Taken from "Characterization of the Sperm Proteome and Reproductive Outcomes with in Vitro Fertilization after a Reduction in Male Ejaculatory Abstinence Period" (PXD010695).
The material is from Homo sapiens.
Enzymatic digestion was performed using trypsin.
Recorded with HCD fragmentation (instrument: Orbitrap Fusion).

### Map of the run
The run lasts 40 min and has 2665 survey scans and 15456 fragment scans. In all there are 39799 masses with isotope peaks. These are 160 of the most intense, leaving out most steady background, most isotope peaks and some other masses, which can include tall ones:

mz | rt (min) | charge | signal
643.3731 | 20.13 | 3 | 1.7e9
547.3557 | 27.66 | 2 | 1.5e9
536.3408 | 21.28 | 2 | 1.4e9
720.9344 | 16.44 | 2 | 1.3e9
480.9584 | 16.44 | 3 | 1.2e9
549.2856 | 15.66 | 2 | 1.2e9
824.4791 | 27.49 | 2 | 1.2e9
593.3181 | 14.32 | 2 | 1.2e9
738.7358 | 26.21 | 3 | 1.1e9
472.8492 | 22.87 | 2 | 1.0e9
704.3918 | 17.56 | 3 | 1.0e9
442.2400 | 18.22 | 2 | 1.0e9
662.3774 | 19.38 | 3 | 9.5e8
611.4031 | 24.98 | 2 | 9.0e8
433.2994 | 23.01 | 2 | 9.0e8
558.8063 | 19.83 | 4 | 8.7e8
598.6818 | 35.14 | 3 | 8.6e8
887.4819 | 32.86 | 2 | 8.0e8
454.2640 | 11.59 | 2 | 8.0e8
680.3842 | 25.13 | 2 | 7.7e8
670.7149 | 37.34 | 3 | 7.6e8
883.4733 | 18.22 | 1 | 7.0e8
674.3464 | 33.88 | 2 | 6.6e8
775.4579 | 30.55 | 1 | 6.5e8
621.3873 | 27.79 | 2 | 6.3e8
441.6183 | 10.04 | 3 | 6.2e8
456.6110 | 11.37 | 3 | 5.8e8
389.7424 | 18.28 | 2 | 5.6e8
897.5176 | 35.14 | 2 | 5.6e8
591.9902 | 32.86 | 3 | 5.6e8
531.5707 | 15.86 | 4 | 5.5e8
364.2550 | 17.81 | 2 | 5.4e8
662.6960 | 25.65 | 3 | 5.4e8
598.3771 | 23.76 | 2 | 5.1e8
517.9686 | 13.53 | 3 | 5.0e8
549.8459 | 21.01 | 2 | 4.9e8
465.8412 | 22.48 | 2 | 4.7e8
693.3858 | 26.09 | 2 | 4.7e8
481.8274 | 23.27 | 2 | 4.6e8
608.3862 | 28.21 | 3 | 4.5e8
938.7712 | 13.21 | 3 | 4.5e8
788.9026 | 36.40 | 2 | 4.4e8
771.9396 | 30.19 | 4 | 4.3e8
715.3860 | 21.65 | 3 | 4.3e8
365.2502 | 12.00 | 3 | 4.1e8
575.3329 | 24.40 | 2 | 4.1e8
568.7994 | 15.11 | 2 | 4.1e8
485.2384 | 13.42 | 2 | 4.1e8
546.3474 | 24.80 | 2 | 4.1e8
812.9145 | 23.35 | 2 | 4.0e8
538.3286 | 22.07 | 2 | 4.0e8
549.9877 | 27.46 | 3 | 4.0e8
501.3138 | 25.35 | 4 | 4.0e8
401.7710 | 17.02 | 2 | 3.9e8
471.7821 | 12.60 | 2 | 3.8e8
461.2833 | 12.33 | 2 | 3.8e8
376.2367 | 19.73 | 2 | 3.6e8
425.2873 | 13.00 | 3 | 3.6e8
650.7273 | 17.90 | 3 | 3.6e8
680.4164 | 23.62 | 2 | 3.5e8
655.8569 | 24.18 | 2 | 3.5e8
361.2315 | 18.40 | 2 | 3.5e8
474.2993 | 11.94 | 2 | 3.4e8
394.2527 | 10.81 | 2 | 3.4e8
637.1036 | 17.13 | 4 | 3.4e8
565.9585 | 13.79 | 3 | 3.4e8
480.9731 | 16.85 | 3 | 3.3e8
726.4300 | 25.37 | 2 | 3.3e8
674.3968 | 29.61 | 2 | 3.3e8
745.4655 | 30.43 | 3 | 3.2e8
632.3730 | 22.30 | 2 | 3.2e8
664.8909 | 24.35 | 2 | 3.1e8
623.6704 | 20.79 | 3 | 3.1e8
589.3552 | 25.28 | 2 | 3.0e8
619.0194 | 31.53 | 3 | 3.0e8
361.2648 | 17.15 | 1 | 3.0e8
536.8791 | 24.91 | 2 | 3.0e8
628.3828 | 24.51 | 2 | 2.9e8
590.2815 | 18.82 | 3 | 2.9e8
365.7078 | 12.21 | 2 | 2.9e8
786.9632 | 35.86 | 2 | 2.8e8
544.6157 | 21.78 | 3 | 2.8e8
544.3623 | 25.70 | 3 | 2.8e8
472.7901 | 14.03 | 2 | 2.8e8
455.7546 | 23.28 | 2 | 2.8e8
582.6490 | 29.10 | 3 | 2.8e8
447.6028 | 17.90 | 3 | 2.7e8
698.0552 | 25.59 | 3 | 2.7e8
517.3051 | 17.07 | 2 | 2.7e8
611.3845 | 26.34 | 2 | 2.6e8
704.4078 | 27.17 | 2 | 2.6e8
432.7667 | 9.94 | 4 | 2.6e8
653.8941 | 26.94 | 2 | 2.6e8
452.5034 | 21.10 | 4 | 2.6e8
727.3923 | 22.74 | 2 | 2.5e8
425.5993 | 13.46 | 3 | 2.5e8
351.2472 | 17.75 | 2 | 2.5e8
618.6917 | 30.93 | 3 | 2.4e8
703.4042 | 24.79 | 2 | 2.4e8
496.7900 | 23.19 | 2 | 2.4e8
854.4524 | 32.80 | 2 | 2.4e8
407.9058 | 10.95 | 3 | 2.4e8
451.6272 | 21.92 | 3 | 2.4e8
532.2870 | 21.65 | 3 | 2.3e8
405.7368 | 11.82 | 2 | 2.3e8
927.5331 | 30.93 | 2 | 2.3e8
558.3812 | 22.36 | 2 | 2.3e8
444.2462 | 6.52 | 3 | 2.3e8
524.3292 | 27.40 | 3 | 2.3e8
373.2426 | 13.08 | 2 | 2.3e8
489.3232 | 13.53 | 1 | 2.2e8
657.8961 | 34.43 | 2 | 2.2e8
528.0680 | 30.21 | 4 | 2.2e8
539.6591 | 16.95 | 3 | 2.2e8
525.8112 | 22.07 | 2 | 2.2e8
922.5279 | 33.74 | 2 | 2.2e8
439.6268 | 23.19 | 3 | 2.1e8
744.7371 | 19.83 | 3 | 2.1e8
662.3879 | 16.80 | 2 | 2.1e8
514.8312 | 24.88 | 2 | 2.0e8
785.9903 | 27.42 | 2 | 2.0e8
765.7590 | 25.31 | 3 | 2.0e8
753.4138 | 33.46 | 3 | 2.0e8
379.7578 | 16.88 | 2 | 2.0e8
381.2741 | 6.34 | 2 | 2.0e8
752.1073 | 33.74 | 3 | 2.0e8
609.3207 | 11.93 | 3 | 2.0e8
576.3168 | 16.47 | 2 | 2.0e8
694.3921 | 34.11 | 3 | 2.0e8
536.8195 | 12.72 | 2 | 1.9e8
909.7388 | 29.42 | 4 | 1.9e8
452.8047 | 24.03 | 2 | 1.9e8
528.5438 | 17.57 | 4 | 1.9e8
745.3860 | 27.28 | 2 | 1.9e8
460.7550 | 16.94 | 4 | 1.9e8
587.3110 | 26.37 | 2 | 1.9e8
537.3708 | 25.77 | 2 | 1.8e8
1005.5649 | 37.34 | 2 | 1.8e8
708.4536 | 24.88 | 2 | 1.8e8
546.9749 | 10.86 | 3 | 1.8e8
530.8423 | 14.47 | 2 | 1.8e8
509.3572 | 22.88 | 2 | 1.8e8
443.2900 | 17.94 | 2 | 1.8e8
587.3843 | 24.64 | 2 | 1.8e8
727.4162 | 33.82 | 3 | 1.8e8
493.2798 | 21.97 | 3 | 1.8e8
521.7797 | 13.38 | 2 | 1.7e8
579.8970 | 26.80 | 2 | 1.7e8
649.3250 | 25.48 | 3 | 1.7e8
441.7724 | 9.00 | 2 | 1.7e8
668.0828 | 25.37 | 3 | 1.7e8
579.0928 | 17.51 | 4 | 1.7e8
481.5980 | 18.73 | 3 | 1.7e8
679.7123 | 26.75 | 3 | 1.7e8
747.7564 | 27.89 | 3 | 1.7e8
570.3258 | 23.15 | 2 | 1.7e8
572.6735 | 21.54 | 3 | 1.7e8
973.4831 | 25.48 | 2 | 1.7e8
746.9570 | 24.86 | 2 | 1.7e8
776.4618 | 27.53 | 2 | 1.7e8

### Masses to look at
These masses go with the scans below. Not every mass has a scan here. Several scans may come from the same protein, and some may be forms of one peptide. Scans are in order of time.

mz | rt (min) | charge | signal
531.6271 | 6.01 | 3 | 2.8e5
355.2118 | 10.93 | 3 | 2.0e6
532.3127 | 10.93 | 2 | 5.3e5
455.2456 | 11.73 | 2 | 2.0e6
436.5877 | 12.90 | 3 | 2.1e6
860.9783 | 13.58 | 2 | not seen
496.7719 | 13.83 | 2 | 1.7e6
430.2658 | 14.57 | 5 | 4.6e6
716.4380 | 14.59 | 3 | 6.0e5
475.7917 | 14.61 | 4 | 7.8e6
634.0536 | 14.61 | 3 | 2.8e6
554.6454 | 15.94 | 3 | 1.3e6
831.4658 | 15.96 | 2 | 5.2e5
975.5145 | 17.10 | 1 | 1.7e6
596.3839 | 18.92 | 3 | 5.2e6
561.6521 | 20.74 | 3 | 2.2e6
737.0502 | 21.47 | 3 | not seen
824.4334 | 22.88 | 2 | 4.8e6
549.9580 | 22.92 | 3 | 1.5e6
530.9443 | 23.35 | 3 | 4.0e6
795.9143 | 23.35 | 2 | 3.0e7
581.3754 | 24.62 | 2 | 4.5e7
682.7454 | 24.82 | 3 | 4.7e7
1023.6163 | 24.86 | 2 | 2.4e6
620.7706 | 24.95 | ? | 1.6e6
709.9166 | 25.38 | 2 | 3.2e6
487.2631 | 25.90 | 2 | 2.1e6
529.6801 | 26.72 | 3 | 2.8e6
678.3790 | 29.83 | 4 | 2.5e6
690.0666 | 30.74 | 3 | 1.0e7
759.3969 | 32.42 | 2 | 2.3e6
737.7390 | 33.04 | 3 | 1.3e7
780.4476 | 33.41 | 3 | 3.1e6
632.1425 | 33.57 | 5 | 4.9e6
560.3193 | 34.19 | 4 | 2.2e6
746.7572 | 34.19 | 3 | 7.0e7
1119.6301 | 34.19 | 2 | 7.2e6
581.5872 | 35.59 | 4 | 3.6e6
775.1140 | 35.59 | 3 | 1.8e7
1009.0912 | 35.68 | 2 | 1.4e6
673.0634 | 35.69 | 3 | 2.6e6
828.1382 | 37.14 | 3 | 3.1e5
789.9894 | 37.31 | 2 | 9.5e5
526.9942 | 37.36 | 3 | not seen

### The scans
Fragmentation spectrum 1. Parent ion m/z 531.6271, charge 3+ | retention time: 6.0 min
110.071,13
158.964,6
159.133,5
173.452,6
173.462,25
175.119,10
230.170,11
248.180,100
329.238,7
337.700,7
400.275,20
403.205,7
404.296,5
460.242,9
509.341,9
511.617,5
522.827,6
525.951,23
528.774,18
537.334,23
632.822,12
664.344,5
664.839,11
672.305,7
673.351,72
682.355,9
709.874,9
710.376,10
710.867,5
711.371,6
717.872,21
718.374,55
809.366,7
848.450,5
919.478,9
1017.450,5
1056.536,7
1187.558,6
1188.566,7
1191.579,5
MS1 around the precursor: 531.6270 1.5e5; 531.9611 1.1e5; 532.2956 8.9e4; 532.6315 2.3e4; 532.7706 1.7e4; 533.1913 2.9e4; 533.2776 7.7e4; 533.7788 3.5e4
Best candidate: unassigned

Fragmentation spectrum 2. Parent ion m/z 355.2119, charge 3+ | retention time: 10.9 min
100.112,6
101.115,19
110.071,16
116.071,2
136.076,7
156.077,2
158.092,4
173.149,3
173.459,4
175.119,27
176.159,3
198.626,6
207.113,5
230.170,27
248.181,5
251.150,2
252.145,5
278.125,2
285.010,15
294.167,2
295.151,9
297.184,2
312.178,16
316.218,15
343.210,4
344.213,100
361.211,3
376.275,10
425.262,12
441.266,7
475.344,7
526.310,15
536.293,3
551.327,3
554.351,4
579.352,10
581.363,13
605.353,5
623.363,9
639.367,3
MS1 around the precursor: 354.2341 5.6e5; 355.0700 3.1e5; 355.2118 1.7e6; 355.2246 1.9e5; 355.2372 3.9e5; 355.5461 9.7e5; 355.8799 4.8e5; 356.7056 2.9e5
Best candidate: [TMT6plex]-NPPTIHR (near certain, 99%)
Fragment assignments:
- 344.213: b1
- 230.170: intact tag
- 175.119: y1
- 110.071: Imm-H
- 312.178: y2
- 526.310: y4
- 316.218: a1
- 425.262: y3
- 295.151: y2-NH3
- 623.363: y5
- 441.266: b2
- 605.353: y5-H2O
- 158.092: y1-NH3
- 639.367: b4
- 251.150: internal IH
- 294.167: y2-H2O

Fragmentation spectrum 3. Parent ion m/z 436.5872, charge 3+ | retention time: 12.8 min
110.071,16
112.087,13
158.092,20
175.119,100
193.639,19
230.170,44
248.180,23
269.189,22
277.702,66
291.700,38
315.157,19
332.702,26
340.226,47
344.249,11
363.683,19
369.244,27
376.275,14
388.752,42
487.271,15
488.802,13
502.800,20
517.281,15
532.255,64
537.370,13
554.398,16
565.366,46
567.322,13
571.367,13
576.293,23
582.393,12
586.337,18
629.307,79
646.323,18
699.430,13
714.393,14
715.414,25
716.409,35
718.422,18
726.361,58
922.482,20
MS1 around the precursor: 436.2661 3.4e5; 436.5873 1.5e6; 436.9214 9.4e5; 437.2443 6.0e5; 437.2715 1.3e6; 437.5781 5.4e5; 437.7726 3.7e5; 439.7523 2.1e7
Best candidate: [TMT6plex]-RPVPPPMER (near certain, 99%)
Fragment assignments:
- 175.119: y1
- 629.307: y5
- 532.255: y4
- 726.361: y6
- 340.226: b4^2
- 565.366: b3-NH3
- 230.170: intact tag
- 388.752: b5^2
- 291.700: b3^2
- 502.800: b7^2
- 158.092: y1-NH3
- 922.482: y8
- 363.683: y6^2
- 193.639: b1^2
- 315.157: y5^2
- 554.398: a3
- 112.087: Imm-R-NH3
- 567.322: b8^2
- 582.393: b3

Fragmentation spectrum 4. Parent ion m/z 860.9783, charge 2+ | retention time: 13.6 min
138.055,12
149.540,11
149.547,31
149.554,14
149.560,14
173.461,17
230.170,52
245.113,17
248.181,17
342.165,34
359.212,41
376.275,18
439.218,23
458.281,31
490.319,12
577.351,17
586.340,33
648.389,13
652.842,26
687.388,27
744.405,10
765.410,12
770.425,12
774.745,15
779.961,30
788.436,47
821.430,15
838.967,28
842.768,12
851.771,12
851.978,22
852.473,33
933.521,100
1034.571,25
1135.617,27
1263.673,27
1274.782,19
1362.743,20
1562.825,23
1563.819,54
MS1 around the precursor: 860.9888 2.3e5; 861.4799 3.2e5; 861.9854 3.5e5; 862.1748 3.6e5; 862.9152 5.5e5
Best candidate: [TMT6plex]-EVQTTPSTASNK[TMT6plex] (near certain, 99%)
Fragment assignments:
- 933.521: y7
- 230.170: intact tag
- 788.436: b5
- 359.212: b1
- 586.340: b3
- 852.473: prec-NH3^2
- 458.281: b2
- 1263.673: y10
- 687.388: b4
- 1135.617: y9
- 1034.571: y8
- 851.978: prec-H2O^2
- 1362.743: y11
- 376.275: y1
- 577.351: y3
- 648.389: y4
- 490.319: y2
- 770.425: b5-H2O

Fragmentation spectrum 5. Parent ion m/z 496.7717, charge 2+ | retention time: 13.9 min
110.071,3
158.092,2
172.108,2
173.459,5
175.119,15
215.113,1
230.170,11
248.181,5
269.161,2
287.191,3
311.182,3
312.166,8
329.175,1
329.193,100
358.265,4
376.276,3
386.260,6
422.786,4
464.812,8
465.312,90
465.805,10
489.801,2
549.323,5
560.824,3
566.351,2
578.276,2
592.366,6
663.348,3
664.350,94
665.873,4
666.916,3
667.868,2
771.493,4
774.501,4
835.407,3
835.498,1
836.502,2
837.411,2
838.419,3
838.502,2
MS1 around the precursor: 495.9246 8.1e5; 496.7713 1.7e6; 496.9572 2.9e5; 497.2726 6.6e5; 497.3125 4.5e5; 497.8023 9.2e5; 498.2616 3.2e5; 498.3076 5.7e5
Best candidate: [TMT6plex]-GVYDPGR (very likely, 95%)
Fragment assignments:
- 329.193: y3
- 664.350: b4
- 175.119: y1
- 230.170: intact tag
- 312.166: y3-NH3
- 386.260: b2
- 549.323: b3
- 358.265: a2
- 287.191: b1
- 311.182: y3-H2O
- 158.092: y1-NH3
- 215.113: y2-NH3

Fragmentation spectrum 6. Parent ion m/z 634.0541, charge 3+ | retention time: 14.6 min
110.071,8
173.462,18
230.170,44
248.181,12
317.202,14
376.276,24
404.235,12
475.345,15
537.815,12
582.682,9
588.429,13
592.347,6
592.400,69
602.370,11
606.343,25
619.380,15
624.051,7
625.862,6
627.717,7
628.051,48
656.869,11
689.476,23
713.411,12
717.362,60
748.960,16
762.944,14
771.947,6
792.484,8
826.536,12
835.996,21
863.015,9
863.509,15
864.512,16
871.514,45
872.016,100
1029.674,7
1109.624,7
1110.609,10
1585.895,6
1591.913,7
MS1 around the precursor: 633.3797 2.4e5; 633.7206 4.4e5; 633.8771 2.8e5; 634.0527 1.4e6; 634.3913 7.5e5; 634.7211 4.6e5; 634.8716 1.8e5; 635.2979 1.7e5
Best candidate: [TMT6plex]-SSPTDK[TMT6plex]HTLVK[TMT6plex] (near certain, 99%)
Fragment assignments:
- 592.400: y6^2
- 717.362: b5
- 628.051: prec-H2O^3
- 230.170: intact tag
- 606.343: b7^2
- 376.276: y1
- 689.476: y4
- 748.960: y9^2
- 475.345: y2
- 762.944: b10^2
- 317.202: b1
- 588.429: y3
- 826.536: y5
- 537.815: b6^2
- 713.411: b9^2
- 404.235: b2
- 656.869: b8^2
- 792.484: y10^2
- 110.071: Imm-H

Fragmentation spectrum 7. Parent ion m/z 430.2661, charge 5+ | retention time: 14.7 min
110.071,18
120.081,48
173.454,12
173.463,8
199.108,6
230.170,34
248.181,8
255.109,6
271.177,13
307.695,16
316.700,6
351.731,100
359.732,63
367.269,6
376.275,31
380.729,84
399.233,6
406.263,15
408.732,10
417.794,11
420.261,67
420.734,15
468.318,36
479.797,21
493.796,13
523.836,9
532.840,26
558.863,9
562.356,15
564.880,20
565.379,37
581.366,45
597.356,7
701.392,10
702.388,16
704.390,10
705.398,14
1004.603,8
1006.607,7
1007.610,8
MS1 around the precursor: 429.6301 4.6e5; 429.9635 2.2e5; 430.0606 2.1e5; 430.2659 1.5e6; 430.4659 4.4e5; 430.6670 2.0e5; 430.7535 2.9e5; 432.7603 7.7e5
Best candidate: [TMT6plex]-K[TMT6plex]DHFPETTK[TMT6plex]K[TMT6plex] (near certain, 99%)
Fragment assignments:
- 351.731: b2^2
- 420.261: b3^2
- 120.081: Imm-F
- 581.366: y6^2
- 468.318: y4^2
- 230.170: intact tag
- 376.275: y1
- 532.840: y5^2
- 110.071: Imm-H
- 493.796: b4^2
- 417.794: y3^2
- 523.836: y5-H2O^2
- 367.269: y2^2

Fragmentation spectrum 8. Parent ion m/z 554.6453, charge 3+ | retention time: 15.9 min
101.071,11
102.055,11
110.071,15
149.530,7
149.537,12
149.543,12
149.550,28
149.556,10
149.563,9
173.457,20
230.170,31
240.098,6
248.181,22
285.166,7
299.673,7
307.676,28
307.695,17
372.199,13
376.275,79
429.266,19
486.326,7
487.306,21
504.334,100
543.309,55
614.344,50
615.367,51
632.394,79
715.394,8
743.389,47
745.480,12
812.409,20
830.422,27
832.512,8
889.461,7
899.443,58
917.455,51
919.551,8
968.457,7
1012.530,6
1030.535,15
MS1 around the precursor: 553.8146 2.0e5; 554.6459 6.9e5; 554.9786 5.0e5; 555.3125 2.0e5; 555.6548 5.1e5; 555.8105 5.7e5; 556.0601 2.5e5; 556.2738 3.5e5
Best candidate: [TMT6plex]-AQNAESSLQQK[TMT6plex] (near certain, 99%)
Fragment assignments:
- 504.334: y2
- 376.275: y1
- 632.394: y3
- 899.443: b7-H2O
- 543.309: b3
- 917.455: b7
- 615.367: y3-NH3
- 614.344: b4
- 743.389: b5
- 230.170: intact tag
- 830.422: b6
- 487.306: y2-NH3
- 812.409: b6-H2O
- 429.266: b2
- 1030.535: b8
- 745.480: y4
- 101.071: Imm-Q
- 102.055: Imm-E
- 919.551: y6
- 832.512: y5
- 715.394: a5
- 889.461: a7
- 486.326: y2-H2O
- 1012.530: b8-H2O

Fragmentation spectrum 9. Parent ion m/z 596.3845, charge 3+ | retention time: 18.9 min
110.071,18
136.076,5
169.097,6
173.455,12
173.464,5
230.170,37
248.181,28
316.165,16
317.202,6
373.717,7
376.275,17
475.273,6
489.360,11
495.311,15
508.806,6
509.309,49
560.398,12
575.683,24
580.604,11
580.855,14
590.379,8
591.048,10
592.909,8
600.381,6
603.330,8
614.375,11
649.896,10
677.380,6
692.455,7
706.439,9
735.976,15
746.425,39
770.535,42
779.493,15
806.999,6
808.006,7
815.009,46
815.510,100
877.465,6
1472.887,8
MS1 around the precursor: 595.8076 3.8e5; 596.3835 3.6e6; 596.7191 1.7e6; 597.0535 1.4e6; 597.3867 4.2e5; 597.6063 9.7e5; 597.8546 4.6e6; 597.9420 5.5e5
Best candidate: [TMT6plex]-SSAQGK[TMT6plex]PLALK[TMT6plex] (near certain, 99%)
Fragment assignments:
- 509.309: b6^2
- 770.535: y5
- 230.170: intact tag
- 376.275: y1
- 735.976: y10^2
- 560.398: y3
- 614.375: b8^2
- 489.360: y2
- 649.896: b9^2
- 706.439: b10^2
- 603.330: b4
- 590.379: prec-H2O^3
- 592.909: y7^2
- 692.455: y9^2
- 317.202: b1
- 475.273: b3

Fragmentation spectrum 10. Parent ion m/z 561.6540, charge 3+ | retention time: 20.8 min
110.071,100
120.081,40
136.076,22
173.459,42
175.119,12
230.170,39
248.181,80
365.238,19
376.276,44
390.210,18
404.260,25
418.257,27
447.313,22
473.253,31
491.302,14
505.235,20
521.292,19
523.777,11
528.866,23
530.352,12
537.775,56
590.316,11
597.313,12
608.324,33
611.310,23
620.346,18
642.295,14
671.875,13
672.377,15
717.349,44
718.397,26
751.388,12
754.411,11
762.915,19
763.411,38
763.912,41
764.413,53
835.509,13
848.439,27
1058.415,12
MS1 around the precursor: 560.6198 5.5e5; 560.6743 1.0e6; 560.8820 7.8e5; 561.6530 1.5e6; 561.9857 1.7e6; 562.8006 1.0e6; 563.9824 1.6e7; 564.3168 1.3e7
Best candidate: unidentified

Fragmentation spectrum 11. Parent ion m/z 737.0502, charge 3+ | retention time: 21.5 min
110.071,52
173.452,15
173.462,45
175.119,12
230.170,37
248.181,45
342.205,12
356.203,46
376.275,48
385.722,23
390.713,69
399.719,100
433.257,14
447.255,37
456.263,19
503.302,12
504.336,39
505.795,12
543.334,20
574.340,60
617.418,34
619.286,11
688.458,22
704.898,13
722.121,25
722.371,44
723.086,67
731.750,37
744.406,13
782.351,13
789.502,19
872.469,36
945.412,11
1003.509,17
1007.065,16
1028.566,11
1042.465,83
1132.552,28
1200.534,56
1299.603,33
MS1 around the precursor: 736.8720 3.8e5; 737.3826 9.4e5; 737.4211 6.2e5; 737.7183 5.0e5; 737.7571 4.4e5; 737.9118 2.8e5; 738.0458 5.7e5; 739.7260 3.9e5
Best candidate: [TMT6plex]-ALESNQMEC[Carbamidomethyl]QTALQK[TMT6plex] (near certain, 99%)
Fragment assignments:
- 376.275: y1
- 504.336: y2
- 230.170: intact tag
- 872.469: b6
- 617.418: y3
- 1132.552: b8
- 688.458: y4
- 543.334: b3
- 789.502: y5
- 1003.509: b7
- 744.406: b5

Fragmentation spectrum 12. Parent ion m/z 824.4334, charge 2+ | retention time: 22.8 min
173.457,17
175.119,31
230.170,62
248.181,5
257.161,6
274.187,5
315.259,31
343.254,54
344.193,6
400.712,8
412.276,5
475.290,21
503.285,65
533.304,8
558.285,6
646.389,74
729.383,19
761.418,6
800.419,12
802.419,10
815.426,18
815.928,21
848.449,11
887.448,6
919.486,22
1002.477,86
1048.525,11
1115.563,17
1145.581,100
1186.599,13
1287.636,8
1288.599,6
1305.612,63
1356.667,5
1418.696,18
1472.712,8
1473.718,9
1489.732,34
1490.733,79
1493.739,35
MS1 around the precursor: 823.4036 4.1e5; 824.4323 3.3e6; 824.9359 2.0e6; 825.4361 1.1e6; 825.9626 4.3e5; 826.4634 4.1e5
Best candidate: [TMT6plex]-LC[Carbamidomethyl]PEASDIATSVR (near certain, 99%)
Fragment assignments:
- 1145.581: y11
- 1002.477: b7
- 646.389: y6
- 503.285: b2
- 1305.612: y12
- 230.170: intact tag
- 343.254: b1
- 175.119: y1
- 315.259: a1
- 919.486: y9
- 475.290: a2
- 815.928: prec-H2O^2 iso1
- 729.383: b4
- 815.426: prec-H2O^2
- 1115.563: b8
- 1186.599: b9
- 800.419: b5
- 848.449: y8
- 1048.525: y10
- 533.304: y5
- 1287.636: b10
- 761.418: y7
- 887.448: b6
- 344.193: y3-NH3
- 257.161: y2-NH3
- 1356.667: b11-H2O
- 274.187: y2

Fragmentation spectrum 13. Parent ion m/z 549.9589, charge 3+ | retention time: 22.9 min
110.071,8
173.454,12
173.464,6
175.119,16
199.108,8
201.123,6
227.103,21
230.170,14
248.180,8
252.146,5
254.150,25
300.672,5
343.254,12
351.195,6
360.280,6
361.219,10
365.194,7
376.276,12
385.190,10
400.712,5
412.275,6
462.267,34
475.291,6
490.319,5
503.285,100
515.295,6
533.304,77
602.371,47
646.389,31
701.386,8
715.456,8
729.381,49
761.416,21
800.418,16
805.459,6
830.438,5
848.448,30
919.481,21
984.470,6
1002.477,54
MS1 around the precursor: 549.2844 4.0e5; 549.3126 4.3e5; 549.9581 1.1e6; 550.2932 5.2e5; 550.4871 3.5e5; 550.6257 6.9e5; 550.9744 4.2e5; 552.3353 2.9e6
Same neutral mass as scan 12, in a different charge state and at about the same time. The peaks in common include scan 12's b5, b7, y1, y5, y6, y7, y8 and y9.
Best candidate: [TMT6plex]-LC[Carbamidomethyl]PEASDIATSVR (near certain, 99%)
Fragment assignments:
- 503.285: b2
- 533.304: y5
- 1002.477: b7
- 729.381: b4
- 462.267: y4
- 646.389: y6
- 848.448: y8
- 919.481: y9
- 227.103: internal PE
- 761.416: y7
- 800.418: b5
- 175.119: y1
- 230.170: intact tag
- 343.254: b1
- 361.219: y3
- 199.108: internal PE-CO
- 701.386: a4
- 475.291: a2
- 515.295: y5-H2O
- 984.470: b7-H2O
- 830.438: y8-H2O

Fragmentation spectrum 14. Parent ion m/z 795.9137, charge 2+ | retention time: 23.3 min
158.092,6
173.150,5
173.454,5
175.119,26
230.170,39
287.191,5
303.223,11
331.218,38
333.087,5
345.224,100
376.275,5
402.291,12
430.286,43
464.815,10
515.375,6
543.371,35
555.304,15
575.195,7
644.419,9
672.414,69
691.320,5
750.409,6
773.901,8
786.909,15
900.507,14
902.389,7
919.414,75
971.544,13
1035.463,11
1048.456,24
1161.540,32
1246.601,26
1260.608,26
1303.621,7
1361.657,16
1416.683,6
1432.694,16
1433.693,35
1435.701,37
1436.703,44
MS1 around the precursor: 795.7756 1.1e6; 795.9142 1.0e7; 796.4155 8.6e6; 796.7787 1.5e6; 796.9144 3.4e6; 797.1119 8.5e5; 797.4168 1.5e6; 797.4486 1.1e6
Best candidate: [TMT6plex]-TVIEPMAC[Carbamidomethyl]DGLR (near certain, 99%)
Fragment assignments:
- 345.224: y3
- 919.414: y8
- 672.414: b4
- 430.286: b2
- 230.170: intact tag
- 331.218: b1
- 543.371: b3
- 1161.540: y10
- 1260.608: y11
- 175.119: y1
- 1246.601: b9
- 1048.456: y9
- 786.909: prec-H2O^2
- 900.507: b6
- 971.544: b7
- 402.291: a2
- 303.223: a1
- 644.419: a4
- 1303.621: b10
- 902.389: y8-NH3
- 575.195: internal PMAC[Carbamidomethyl]D
- 515.375: a3
- 158.092: y1-NH3
- 691.320: y6
- 333.087: internal C[Carbamidomethyl]DG

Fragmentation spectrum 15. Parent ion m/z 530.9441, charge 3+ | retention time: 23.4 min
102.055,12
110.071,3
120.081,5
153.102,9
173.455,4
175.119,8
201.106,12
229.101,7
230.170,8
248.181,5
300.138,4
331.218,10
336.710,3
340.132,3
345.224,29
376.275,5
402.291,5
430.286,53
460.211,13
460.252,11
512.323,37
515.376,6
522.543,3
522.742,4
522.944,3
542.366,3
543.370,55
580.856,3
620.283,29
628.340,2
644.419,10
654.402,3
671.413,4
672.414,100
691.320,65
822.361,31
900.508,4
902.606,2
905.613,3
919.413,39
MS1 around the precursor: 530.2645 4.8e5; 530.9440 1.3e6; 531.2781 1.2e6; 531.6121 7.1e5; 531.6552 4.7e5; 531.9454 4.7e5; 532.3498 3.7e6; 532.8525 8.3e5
The same neutral mass as scan 14, in a different charge state and at about the same time. The peaks in common include that scan's b2, b3, b4, b6, y1, y3, y6 and y8.
Best candidate: [TMT6plex]-TVIEPMAC[Carbamidomethyl]DGLR (near certain, 99%)
Fragment assignments:
- 672.414: b4
- 691.320: y6
- 543.370: b3
- 430.286: b2
- 919.413: y8
- 822.361: y7
- 620.283: y5
- 345.224: y3
- 460.211: y8^2
- 201.106: internal PM-CO
- 102.055: Imm-E
- 460.252: y4
- 331.218: b1
- 644.419: a4
- 230.170: intact tag
- 175.119: y1
- 229.101: internal PM
- 515.376: a3
- 402.291: a2
- 900.508: b6
- 300.138: internal PMA
- 654.402: b4-H2O

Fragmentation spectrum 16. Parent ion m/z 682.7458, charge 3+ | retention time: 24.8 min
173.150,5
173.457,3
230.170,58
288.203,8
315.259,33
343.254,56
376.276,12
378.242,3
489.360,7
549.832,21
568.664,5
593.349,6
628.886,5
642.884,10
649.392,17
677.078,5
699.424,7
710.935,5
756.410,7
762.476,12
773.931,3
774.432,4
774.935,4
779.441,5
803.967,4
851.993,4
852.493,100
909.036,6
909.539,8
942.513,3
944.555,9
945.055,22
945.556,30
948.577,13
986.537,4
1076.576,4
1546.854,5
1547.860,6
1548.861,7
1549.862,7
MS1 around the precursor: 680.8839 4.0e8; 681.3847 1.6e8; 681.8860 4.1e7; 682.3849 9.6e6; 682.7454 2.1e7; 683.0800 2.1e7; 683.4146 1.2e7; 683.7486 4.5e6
Best candidate: [TMT6plex]-IPGEK[TMT6plex]DSVIC[Carbamidomethyl]LK[TMT6plex] (near certain, 99%)
Fragment assignments:
- 852.493: y11^2
- 230.170: intact tag
- 343.254: b1
- 315.259: a1
- 549.832: b6^2
- 649.392: y3
- 948.577: y6
- 762.476: y4
- 376.276: y1
- 642.884: b8^2
- 756.410: internal PGEK[TMT6plex]D
- 699.424: b9^2
- 489.360: y2
- 593.349: b7^2
- 677.078: prec-NH3^3
- 568.664: y11^3
- 710.935: y8^2
- 779.441: b10^2
- 803.967: y10^2

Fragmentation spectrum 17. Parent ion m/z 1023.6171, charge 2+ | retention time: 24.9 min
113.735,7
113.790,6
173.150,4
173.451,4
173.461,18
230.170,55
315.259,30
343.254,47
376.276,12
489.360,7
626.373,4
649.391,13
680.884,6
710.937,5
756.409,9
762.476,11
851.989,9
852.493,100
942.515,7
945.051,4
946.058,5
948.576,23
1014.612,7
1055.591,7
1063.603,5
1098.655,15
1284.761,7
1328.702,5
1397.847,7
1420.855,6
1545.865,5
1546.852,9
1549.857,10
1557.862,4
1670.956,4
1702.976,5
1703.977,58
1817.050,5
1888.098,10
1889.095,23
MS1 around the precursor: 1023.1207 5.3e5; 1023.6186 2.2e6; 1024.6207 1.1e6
Same neutral mass as scan 16, in a different charge state and at about the same time. Shared peaks include that scan's b1, y1, y2, y3, y4, y6, y8^2 and y11^2.
Best candidate: [TMT6plex]-IPGEK[TMT6plex]DSVIC[Carbamidomethyl]LK[TMT6plex] (near certain, 99%)
Fragment assignments:
- 852.493: y11^2
- 1703.977: y11
- 230.170: intact tag
- 343.254: b1
- 315.259: a1
- 948.576: y6
- 1098.655: b6
- 649.391: y3
- 376.276: y1
- 762.476: y4
- 756.409: internal PGEK[TMT6plex]D
- 1014.612: prec-H2O^2
- 1397.847: b9
- 1284.761: b8
- 489.360: y2
- 1420.855: y8
- 710.937: y8^2
- 1063.603: y7
- 1670.956: b11
- 1557.862: b10
- 626.373: b4

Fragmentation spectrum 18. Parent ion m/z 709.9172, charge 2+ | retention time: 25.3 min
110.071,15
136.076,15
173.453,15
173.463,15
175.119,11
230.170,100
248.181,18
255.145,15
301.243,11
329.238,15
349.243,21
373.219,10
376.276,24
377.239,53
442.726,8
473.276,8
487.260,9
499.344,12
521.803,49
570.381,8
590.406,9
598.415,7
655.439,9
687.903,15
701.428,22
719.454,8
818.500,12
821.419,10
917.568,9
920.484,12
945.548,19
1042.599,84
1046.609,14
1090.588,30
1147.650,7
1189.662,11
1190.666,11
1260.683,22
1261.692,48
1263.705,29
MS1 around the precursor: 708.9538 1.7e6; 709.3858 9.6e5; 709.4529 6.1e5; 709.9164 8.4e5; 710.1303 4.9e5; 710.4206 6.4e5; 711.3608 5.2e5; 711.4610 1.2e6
Best candidate: [TMT6plex]-FPPEETLK[TMT6plex] (near certain, 99%)
Fragment assignments:
- 230.170: intact tag
- 1042.599: y7
- 377.239: b1
- 521.803: y7^2
- 376.276: y1
- 349.243: a1
- 945.548: y6
- 590.406: y3
- 719.454: y4
- 473.276: y6^2

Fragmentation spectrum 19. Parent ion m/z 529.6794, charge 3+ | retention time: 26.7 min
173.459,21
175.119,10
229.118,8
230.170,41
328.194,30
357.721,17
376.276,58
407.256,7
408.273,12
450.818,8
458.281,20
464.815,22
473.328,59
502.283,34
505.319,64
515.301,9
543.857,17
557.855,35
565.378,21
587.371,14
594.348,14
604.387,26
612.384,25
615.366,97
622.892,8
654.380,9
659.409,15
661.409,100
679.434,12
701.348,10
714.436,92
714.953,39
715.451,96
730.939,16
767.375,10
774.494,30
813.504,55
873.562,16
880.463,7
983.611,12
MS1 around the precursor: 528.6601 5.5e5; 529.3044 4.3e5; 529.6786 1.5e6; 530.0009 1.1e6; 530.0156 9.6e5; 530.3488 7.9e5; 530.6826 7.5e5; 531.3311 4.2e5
Best candidate: [TMT6plex]-LDK[TMT6plex]IWPK[TMT6plex] (toss-up, 60%) / [TMT6plex]-IDK[TMT6plex]IWPK[TMT6plex] (long shot, 35%)
Leucine and isoleucine cannot be told apart here.
Fragment assignments (best match):
- 473.328: y2
- 376.276: y1
- 230.170: intact tag
- 557.855: b5^2
- 464.815: b4^2
- 565.378: y5^2
- 458.281: b2
- 659.409: y3
- 408.273: b3^2
- 622.892: y6^2
Looks chimeric with: [TMT6plex]-GTNIVVLGVEK[TMT6plex], charge 3, m/z 529.67; its peaks: b3 502.283, y2 505.319, y3 604.387, b4 615.366, y4 661.409, b5 714.436, y5 774.494, b6 813.504, y6 873.562, b8 983.611

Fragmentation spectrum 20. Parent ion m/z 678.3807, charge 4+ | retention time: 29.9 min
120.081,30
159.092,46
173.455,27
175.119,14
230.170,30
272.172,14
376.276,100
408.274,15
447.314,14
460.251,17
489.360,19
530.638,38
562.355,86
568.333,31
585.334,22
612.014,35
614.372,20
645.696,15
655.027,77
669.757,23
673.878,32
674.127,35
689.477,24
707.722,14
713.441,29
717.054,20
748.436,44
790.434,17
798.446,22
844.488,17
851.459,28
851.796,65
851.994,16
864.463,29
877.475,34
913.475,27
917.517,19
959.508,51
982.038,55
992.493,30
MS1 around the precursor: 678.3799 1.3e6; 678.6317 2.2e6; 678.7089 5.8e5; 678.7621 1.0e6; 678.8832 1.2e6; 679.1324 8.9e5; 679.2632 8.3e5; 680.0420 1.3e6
Best candidate: [TMT6plex]-K[TMT6plex]EEEK[TMT6plex]EELMEWWK[TMT6plex] (near certain, 99%)
Fragment assignments:
- 376.276: y1
- 562.355: y2
- 655.027: b10^3
- 982.038: b10^2
- 159.092: Imm-W
- 748.436: y3
- 530.638: b7^3
- 674.127: prec-NH3^4
- 612.014: b9^3
- 877.475: y4
- 673.878: prec-H2O^4
- 568.333: b8^3
- 230.170: intact tag
- 717.054: b11^3
- 917.517: b9^2
- 851.994: b8^2
Looks chimeric with: [TMT6plex]-GVDIVMDPLGGSDTAK[TMT6plex], charge 3, m/z 678.37; its peaks: y2 447.314, b4 614.372, b5 713.441, y7 864.463, b7 959.508

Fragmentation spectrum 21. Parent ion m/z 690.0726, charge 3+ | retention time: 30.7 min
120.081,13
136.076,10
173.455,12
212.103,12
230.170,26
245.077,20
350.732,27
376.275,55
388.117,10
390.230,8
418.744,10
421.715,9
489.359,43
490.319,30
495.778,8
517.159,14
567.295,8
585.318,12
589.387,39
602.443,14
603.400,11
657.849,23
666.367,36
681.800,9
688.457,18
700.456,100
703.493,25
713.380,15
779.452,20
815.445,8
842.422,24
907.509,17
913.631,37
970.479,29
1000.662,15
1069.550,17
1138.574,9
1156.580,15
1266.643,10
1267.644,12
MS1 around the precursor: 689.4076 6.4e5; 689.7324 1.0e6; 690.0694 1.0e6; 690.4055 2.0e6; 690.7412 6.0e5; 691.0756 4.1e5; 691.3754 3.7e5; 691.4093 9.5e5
Best candidate: not identified

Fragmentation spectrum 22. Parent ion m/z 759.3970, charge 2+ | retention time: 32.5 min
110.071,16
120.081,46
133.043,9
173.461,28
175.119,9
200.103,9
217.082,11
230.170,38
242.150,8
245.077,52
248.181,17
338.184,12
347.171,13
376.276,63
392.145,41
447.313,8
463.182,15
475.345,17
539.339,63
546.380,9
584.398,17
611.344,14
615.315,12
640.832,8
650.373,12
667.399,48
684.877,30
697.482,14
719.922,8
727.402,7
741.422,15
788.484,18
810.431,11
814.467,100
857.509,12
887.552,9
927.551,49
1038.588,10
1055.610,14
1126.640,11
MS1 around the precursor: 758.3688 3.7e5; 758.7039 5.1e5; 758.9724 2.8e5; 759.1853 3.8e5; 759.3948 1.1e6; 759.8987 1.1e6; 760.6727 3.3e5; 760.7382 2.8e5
Best candidate: DEFAQLFQYK[TMT6plex] (near certain, 99%)
Fragment assignments:
- 814.467: y4
- 539.339: y2
- 376.276: y1
- 245.077: b2
- 927.551: y5
- 667.399: y3
- 120.081: Imm-F
- 392.145: b3
- 230.170: intact tag
- 463.182: b4
- 1055.610: y6
- 347.171: internal FAQ
- 650.373: y3-NH3
- 217.082: a2
- 1126.640: y7
- 1038.588: y6-NH3
- 200.103: internal AQ
- 242.150: internal QL

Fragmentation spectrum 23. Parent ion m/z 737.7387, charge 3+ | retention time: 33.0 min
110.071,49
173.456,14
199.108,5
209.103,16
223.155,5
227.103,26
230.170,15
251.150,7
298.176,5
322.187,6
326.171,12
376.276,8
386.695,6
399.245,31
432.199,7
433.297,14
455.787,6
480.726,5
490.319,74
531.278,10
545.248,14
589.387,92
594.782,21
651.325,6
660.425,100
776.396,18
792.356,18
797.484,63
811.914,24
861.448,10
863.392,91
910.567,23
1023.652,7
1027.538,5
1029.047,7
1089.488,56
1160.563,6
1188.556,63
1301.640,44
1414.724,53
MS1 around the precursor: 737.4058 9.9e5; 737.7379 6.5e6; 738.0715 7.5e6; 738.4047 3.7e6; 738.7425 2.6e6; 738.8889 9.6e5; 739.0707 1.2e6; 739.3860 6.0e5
Best candidate: [TMT6plex]-WDTC[Carbamidomethyl]APEVILHAVGGK[TMT6plex] (near certain, 99%)
Fragment assignments:
- 660.425: y5
- 589.387: y4
- 863.392: b5
- 490.319: y3
- 1188.556: b8
- 797.484: y6
- 1089.488: b7
- 1414.724: b10
- 110.071: Imm-H
- 1301.640: b9
- 399.245: y6^2
- 227.103: internal PE
- 811.914: b12^2
- 910.567: y7
- 792.356: b4
- 776.396: b11^2
- 209.103: internal HA
- 230.170: intact tag
- 433.297: y2
- 326.171: internal PEV
- 861.448: b13^2
- 531.278: b2
- 376.276: y1
- 251.150: internal LH
- 1023.652: y8
- 322.187: internal LHA
- 1160.563: a8
- 455.787: y7^2
- 199.108: internal PE-CO
- 223.155: internal LH-CO

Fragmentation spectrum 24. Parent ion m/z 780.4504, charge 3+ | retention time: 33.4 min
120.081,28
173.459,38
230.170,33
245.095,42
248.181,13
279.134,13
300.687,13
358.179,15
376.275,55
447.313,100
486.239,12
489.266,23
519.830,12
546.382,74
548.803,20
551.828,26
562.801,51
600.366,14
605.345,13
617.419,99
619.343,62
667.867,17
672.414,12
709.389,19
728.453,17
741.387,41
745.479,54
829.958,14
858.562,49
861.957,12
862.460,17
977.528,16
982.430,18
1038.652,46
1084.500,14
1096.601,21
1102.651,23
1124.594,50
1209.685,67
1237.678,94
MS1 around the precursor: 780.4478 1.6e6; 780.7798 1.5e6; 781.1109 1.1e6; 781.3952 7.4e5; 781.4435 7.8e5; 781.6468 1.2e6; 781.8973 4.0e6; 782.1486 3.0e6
Best candidate: [TMT6plex]-RVDFETFLPM[Oxidation]LQAVAK[TMT6plex] (very likely, 90%)
Fragment assignments:
- 447.313: y2
- 617.419: y4
- 1237.678: b8
- 546.382: y3
- 1209.685: a8
- 619.343: b8^2
- 376.275: y1
- 745.479: y5
- 562.801: b7^2
- 1124.594: b7
- 858.562: y6
- 1038.652: y8-CH4SO
- 245.095: internal PM[Oxidation]
- 741.387: b10^2
- 230.170: intact tag
- 120.081: Imm-F
- 551.828: y8^2
- 1102.651: y8
- 489.266: b6^2
- 1096.601: a7
- 862.460: b12^2 iso1
- 728.453: y5-NH3
- 667.867: b9^2
- 977.528: b6
- 358.179: internal LPM[Oxidation]
- 600.366: b3
- 300.687: b3^2
- 519.830: y8-CH4SO^2
- 861.957: b12^2
- 486.239: internal PM[Oxidation]LQ

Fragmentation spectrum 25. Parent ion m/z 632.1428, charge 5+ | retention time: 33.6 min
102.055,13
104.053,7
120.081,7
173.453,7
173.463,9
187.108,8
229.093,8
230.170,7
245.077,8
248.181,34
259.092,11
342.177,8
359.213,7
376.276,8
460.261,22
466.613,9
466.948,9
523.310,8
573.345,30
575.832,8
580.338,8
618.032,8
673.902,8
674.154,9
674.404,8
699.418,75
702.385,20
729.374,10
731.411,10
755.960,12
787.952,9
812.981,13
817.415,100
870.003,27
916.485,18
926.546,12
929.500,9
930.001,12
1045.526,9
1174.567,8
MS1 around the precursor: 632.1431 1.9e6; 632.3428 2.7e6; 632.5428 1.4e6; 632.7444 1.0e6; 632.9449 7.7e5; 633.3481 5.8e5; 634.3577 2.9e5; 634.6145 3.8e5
Best candidate: none found

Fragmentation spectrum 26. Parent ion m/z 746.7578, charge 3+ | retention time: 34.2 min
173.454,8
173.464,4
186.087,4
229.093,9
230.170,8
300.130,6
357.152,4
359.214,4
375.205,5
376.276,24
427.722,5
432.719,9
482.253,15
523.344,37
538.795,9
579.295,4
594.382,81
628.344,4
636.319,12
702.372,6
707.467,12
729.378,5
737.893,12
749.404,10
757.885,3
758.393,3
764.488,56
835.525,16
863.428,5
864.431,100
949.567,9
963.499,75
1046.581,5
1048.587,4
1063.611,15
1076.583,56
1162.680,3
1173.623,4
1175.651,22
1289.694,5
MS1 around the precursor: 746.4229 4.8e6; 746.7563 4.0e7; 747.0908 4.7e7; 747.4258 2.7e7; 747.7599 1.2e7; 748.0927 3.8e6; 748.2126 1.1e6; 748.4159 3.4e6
Best candidate: [TMT6plex]-EYGGLDVLVNNAGIAFK[TMT6plex] (near certain, 99%)
Fragment assignments:
- 864.431: b6
- 594.382: y3
- 963.499: b7
- 1076.583: b8
- 764.488: y5
- 523.344: y2
- 376.276: y1
- 1175.651: b9
- 835.525: y6
- 1063.611: y8
- 707.467: y4
- 636.319: b4
- 749.404: b5
- 229.093: internal NN
- 949.567: y7
- 230.170: intact tag
- 300.130: internal NNA
- 1289.694: b10
- 1046.581: y8-NH3
- 186.087: internal NA
- 359.214: b1
- 1048.587: a8
- 579.295: b3
- 357.152: internal NNAG
- 1162.680: y9

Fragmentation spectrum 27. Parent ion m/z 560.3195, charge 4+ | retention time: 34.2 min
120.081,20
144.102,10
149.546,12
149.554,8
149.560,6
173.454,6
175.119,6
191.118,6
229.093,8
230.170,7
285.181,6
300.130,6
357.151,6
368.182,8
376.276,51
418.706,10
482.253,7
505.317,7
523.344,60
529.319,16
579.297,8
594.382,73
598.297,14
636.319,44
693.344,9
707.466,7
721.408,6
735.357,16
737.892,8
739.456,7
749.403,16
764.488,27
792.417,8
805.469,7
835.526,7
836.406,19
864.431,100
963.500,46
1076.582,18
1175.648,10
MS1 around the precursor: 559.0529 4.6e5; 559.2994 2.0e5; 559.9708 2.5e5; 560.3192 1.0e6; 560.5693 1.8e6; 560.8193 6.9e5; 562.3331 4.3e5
The same neutral mass as scan 26, in a different charge state and at about the same time. The peaks in common include scan 26's b8, b9, y1, y2, y3, y4, y5 and y6.
Best candidate: [TMT6plex]-EYGGLDVLVNNAGIAFK[TMT6plex] (near certain, 99%)
Fragment assignments:
- 864.431: b6
- 594.382: y3
- 523.344: y2
- 376.276: y1
- 963.500: b7
- 636.319: b4
- 764.488: y5
- 120.081: Imm-F
- 1076.582: b8
- 749.403: b5
- 1175.648: b9
- 229.093: internal NN
- 579.297: b3
- 835.526: y6
- 707.466: y4
- 230.170: intact tag
- 721.408: a5
- 300.130: internal NNA
- 357.151: internal NNAG

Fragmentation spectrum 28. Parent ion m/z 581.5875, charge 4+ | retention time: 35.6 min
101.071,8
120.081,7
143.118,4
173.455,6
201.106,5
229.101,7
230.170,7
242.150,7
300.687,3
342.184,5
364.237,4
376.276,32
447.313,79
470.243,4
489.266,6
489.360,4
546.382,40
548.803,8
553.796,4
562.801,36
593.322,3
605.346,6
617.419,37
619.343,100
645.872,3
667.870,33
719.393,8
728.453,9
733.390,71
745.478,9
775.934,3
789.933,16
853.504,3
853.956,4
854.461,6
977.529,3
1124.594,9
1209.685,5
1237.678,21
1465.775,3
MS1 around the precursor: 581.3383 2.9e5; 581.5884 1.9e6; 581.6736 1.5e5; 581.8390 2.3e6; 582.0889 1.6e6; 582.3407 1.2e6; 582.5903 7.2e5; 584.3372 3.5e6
Against scan 24, the neutral mass is about 16.01 Da lighter. The peaks in common include that scan's b8, b8^2, b9^2, y1, y2, y3, y4 and y5. Shifted by that mass, divided by the ion's charge: scan 24's b10^2 to 733.390, b12^2 to 853.956.
Best candidate: [TMT6plex]-RVDFETFLPMLQAVAK[TMT6plex] (near certain, 99%)
Fragment assignments:
- 619.343: b8^2
- 447.313: y2
- 733.390: b10^2
- 546.382: y3
- 617.419: y4
- 562.801: b7^2
- 667.870: b9^2
- 376.276: y1
- 1237.678: b8
- 789.933: b11^2
- 745.478: y5
- 1124.594: b7
- 728.453: y5-NH3
- 101.071: Imm-Q
- 229.101: internal PM
- 242.150: internal LQ
- 120.081: Imm-F
- 230.170: intact tag
- 489.266: b6^2
- 854.461: b12^2 iso1
- 201.106: internal PM-CO
- 342.184: internal LPM
- 1209.685: a8
- 853.956: b12^2
- 470.243: internal PMLQ
- 553.796: b7-H2O^2
- 977.529: b6
- 1465.775: b10
- 300.687: b3^2

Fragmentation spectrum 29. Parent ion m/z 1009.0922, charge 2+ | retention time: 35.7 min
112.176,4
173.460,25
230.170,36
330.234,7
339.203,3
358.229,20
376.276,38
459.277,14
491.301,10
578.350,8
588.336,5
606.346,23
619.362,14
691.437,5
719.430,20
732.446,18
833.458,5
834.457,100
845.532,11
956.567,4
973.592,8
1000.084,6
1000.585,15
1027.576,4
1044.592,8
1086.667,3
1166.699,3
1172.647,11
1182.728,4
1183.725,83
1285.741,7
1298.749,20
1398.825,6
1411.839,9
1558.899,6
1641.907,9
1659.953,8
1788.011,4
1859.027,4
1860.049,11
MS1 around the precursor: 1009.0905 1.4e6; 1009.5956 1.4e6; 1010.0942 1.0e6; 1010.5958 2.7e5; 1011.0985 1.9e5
Best candidate: [TMT6plex]-QTFIDPLQLLQDK[TMT6plex] (near certain, 99%)
Fragment assignments:
- 834.457: b5
- 1183.725: y8
- 376.276: y1
- 230.170: intact tag
- 606.346: b3
- 358.229: b1
- 1298.749: y9
- 719.430: b4
- 732.446: y4
- 1000.585: prec-NH3^2
- 459.277: b2
- 619.362: y3
- 845.532: y5
- 1172.647: b8
- 491.301: y2
- 1641.907: b12
- 1411.839: y10
- 1044.592: b7
- 1659.953: y12
- 973.592: y6
- 578.350: a3
- 330.234: a1
- 1285.741: b9
- 1000.084: prec-H2O^2
- 1398.825: b10
- 1558.899: y11
- 691.437: a4
- 588.336: b3-H2O
- 956.567: y6-NH3
- 1027.576: b7-NH3
- 1166.699: y8-NH3
- 339.203: internal PLQ
- 1086.667: y7

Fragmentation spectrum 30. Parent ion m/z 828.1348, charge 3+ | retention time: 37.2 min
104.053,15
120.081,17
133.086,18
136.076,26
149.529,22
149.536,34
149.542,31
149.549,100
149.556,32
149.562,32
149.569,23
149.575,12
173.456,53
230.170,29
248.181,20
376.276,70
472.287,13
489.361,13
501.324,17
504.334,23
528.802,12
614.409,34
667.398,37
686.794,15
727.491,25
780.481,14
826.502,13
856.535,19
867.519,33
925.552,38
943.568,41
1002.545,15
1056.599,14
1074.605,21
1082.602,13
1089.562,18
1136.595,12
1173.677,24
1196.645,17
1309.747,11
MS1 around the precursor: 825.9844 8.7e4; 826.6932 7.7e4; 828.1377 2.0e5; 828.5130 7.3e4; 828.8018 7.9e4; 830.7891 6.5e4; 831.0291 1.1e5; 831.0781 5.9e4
Best candidate: [TMT6plex]-SLAILESMVLNSQSLYQK[TMT6plex] (near certain, 99%)
Fragment assignments:
- 376.276: y1
- 943.568: b7
- 925.552: b7-H2O
- 667.398: y3
- 614.409: b4
- 867.519: y5
- 230.170: intact tag
- 136.076: Imm-Y
- 727.491: b5
- 1173.677: b9
- 504.334: y2
- 1074.605: b8
- 856.535: b6
- 1196.645: y8
- 501.324: b3
- 104.053: Imm-M
- 1056.599: b8-H2O
- 780.481: y4
- 1082.602: y7

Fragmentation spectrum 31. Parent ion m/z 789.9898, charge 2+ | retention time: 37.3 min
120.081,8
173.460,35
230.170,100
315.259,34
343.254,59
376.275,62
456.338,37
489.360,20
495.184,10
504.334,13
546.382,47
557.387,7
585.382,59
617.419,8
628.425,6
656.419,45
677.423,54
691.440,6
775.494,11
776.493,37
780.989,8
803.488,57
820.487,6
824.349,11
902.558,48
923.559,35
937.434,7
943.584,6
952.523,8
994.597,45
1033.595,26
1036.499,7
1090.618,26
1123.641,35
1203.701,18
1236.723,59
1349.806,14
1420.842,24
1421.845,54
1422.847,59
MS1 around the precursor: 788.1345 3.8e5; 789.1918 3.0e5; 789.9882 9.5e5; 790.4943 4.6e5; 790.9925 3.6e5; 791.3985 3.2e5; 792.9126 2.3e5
Best candidate: [TMT6plex]-ILEAFVMGLK[TMT6plex] (near certain, 99%)
Fragment assignments:
- 230.170: intact tag
- 376.275: y1
- 1236.723: y9
- 343.254: b1
- 585.382: b3
- 803.488: b5
- 677.423: y4
- 902.558: b6
- 546.382: y3
- 656.419: b4
- 994.597: y7
- 776.493: y5
- 456.338: b2
- 923.559: y6
- 1123.641: y8
- 315.259: a1
- 1033.595: b7
- 1090.618: b8
- 489.360: y2
- 1203.701: b9
- 775.494: a5
- 780.989: prec-H2O^2
- 120.081: Imm-F
- 557.387: a3
- 628.425: a4

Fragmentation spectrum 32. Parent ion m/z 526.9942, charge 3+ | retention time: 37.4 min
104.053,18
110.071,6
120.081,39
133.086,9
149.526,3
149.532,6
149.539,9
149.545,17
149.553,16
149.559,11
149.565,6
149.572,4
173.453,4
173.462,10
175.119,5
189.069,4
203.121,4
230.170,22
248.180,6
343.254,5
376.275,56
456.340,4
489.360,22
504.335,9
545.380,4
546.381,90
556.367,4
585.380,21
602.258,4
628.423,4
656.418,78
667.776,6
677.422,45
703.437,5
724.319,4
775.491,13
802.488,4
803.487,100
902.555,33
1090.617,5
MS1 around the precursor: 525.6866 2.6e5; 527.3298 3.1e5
The same neutral mass as scan 31, in a different charge state and at about the same time. The peaks in common include scan 31's b4, b5, b6, b8, y1, y2, y3 and y4.
Best candidate: [TMT6plex]-ILEAFVMGLK[TMT6plex] (near certain, 99%)
Fragment assignments:
- 803.487: b5
- 546.381: y3
- 656.418: b4
- 376.275: y1
- 677.422: y4
- 120.081: Imm-F
- 902.555: b6
- 489.360: y2
- 230.170: intact tag
- 585.380: b3
- 104.053: Imm-M
- 775.491: a5
- 343.254: b1
- 1090.617: b8
- 189.069: internal MG
- 628.423: a4
- 456.340: b2

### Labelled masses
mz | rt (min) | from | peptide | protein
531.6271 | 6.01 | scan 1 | unassigned | -
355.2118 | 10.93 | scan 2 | [TMT6plex]-NPPTIHR | EFCAB5
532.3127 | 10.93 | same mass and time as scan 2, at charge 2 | [TMT6plex]-NPPTIHR | EFCAB5
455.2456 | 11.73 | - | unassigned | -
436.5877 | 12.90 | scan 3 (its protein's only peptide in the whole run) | [TMT6plex]-RPVPPPMER | FUT11 (rests on one peptide)
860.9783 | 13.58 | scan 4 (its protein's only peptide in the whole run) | [TMT6plex]-EVQTTPSTASNK[TMT6plex] | LPCAT2 (rests on one peptide)
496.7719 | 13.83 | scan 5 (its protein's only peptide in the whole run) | [TMT6plex]-GVYDPGR | RNF11 (rests on one peptide)
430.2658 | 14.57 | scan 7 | [TMT6plex]-K[TMT6plex]DHFPETTK[TMT6plex]K[TMT6plex] | EFCAB5
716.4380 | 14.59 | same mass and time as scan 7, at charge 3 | [TMT6plex]-K[TMT6plex]DHFPETTK[TMT6plex]K[TMT6plex] | EFCAB5
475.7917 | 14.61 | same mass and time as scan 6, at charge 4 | [TMT6plex]-SSPTDK[TMT6plex]HTLVK[TMT6plex] | ATP2B4 (or a close relative)
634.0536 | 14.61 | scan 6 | [TMT6plex]-SSPTDK[TMT6plex]HTLVK[TMT6plex] | ATP2B4 (or a close relative)
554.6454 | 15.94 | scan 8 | [TMT6plex]-AQNAESSLQQK[TMT6plex] | RUFY1
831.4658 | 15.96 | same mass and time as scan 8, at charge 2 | [TMT6plex]-AQNAESSLQQK[TMT6plex] | RUFY1
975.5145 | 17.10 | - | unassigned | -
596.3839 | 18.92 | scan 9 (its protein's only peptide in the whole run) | [TMT6plex]-SSAQGK[TMT6plex]PLALK[TMT6plex] | RANGAP1 (rests on one peptide)
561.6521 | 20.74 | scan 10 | unassigned | -
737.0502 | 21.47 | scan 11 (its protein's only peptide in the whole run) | [TMT6plex]-ALESNQMEC[Carbamidomethyl]QTALQK[TMT6plex] | CCDC62 (rests on one peptide)
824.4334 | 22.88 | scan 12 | [TMT6plex]-LC[Carbamidomethyl]PEASDIATSVR | RUFY1
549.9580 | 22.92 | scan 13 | [TMT6plex]-LC[Carbamidomethyl]PEASDIATSVR | RUFY1
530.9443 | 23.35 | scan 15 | [TMT6plex]-TVIEPMAC[Carbamidomethyl]DGLR | ATP2B4
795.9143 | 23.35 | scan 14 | [TMT6plex]-TVIEPMAC[Carbamidomethyl]DGLR | ATP2B4
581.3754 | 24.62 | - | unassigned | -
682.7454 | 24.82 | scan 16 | [TMT6plex]-IPGEK[TMT6plex]DSVIC[Carbamidomethyl]LK[TMT6plex] | CD55
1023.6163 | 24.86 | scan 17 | [TMT6plex]-IPGEK[TMT6plex]DSVIC[Carbamidomethyl]LK[TMT6plex] | CD55
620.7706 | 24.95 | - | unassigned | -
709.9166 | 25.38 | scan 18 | [TMT6plex]-FPPEETLK[TMT6plex] | CPE
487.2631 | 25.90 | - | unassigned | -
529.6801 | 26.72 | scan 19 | [TMT6plex]-LDK[TMT6plex]IWPK[TMT6plex] (I or L uncertain) | ATP2B4 (or a close relative)
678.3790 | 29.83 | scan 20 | [TMT6plex]-K[TMT6plex]EEEK[TMT6plex]EELMEWWK[TMT6plex] | CPE
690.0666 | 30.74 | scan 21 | unassigned | -
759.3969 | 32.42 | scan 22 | DEFAQLFQYK[TMT6plex] | ATG9A
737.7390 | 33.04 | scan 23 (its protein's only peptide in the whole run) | [TMT6plex]-WDTC[Carbamidomethyl]APEVILHAVGGK[TMT6plex] | BPNT1 (rests on one peptide)
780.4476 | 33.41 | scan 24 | [TMT6plex]-RVDFETFLPM[Oxidation]LQAVAK[TMT6plex] | MYL6B
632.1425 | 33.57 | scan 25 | unassigned | -
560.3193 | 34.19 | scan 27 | [TMT6plex]-EYGGLDVLVNNAGIAFK[TMT6plex] | CBR1
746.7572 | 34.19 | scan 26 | [TMT6plex]-EYGGLDVLVNNAGIAFK[TMT6plex] | CBR1
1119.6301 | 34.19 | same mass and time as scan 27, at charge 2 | [TMT6plex]-EYGGLDVLVNNAGIAFK[TMT6plex] | CBR1
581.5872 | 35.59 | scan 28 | [TMT6plex]-RVDFETFLPMLQAVAK[TMT6plex] | MYL6B
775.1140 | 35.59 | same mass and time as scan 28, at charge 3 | [TMT6plex]-RVDFETFLPMLQAVAK[TMT6plex] | MYL6B
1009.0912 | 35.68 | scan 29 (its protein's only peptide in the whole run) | [TMT6plex]-QTFIDPLQLLQDK[TMT6plex] | SH3GL3 (rests on one peptide)
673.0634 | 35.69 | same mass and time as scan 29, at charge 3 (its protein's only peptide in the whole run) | [TMT6plex]-QTFIDPLQLLQDK[TMT6plex] | SH3GL3 (rests on one peptide)
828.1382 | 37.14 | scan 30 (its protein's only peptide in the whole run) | [TMT6plex]-SLAILESMVLNSQSLYQK[TMT6plex] | ELMO2 (rests on one peptide)
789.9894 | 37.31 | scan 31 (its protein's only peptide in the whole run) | [TMT6plex]-ILEAFVMGLK[TMT6plex] | DRC1 (rests on one peptide)
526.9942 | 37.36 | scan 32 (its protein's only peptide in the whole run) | [TMT6plex]-ILEAFVMGLK[TMT6plex] | DRC1 (rests on one peptide)

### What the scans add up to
- Scans 2 and 7: 2 peptides of EF-hand calcium-binding domain-containing protein 5 (EFCAB5, A4FU69). These scans cover residues 727-736 and 1216-1222 of its 1503 residues.
- Scans 6, 14, 15 and 19: 3 peptides of Plasma membrane calcium-transporting ATPase 4 (ATP2B4, P23634). These scans cover residues 625-636, 743-749 and 756-766 of its 1241 residues. 2 of the peptides could also come from a close relative.
- Scans 8, 12 and 13: 2 peptides of RUN and FYVE domain-containing protein 1 (RUFY1, Q96T51). These scans cover residues 183-195 and 470-480 of its 708 residues.
- Scans 18 and 20: 2 peptides of Carboxypeptidase E (CPE, P16870). These scans cover residues 348-355 and 456-468 of its 476 residues.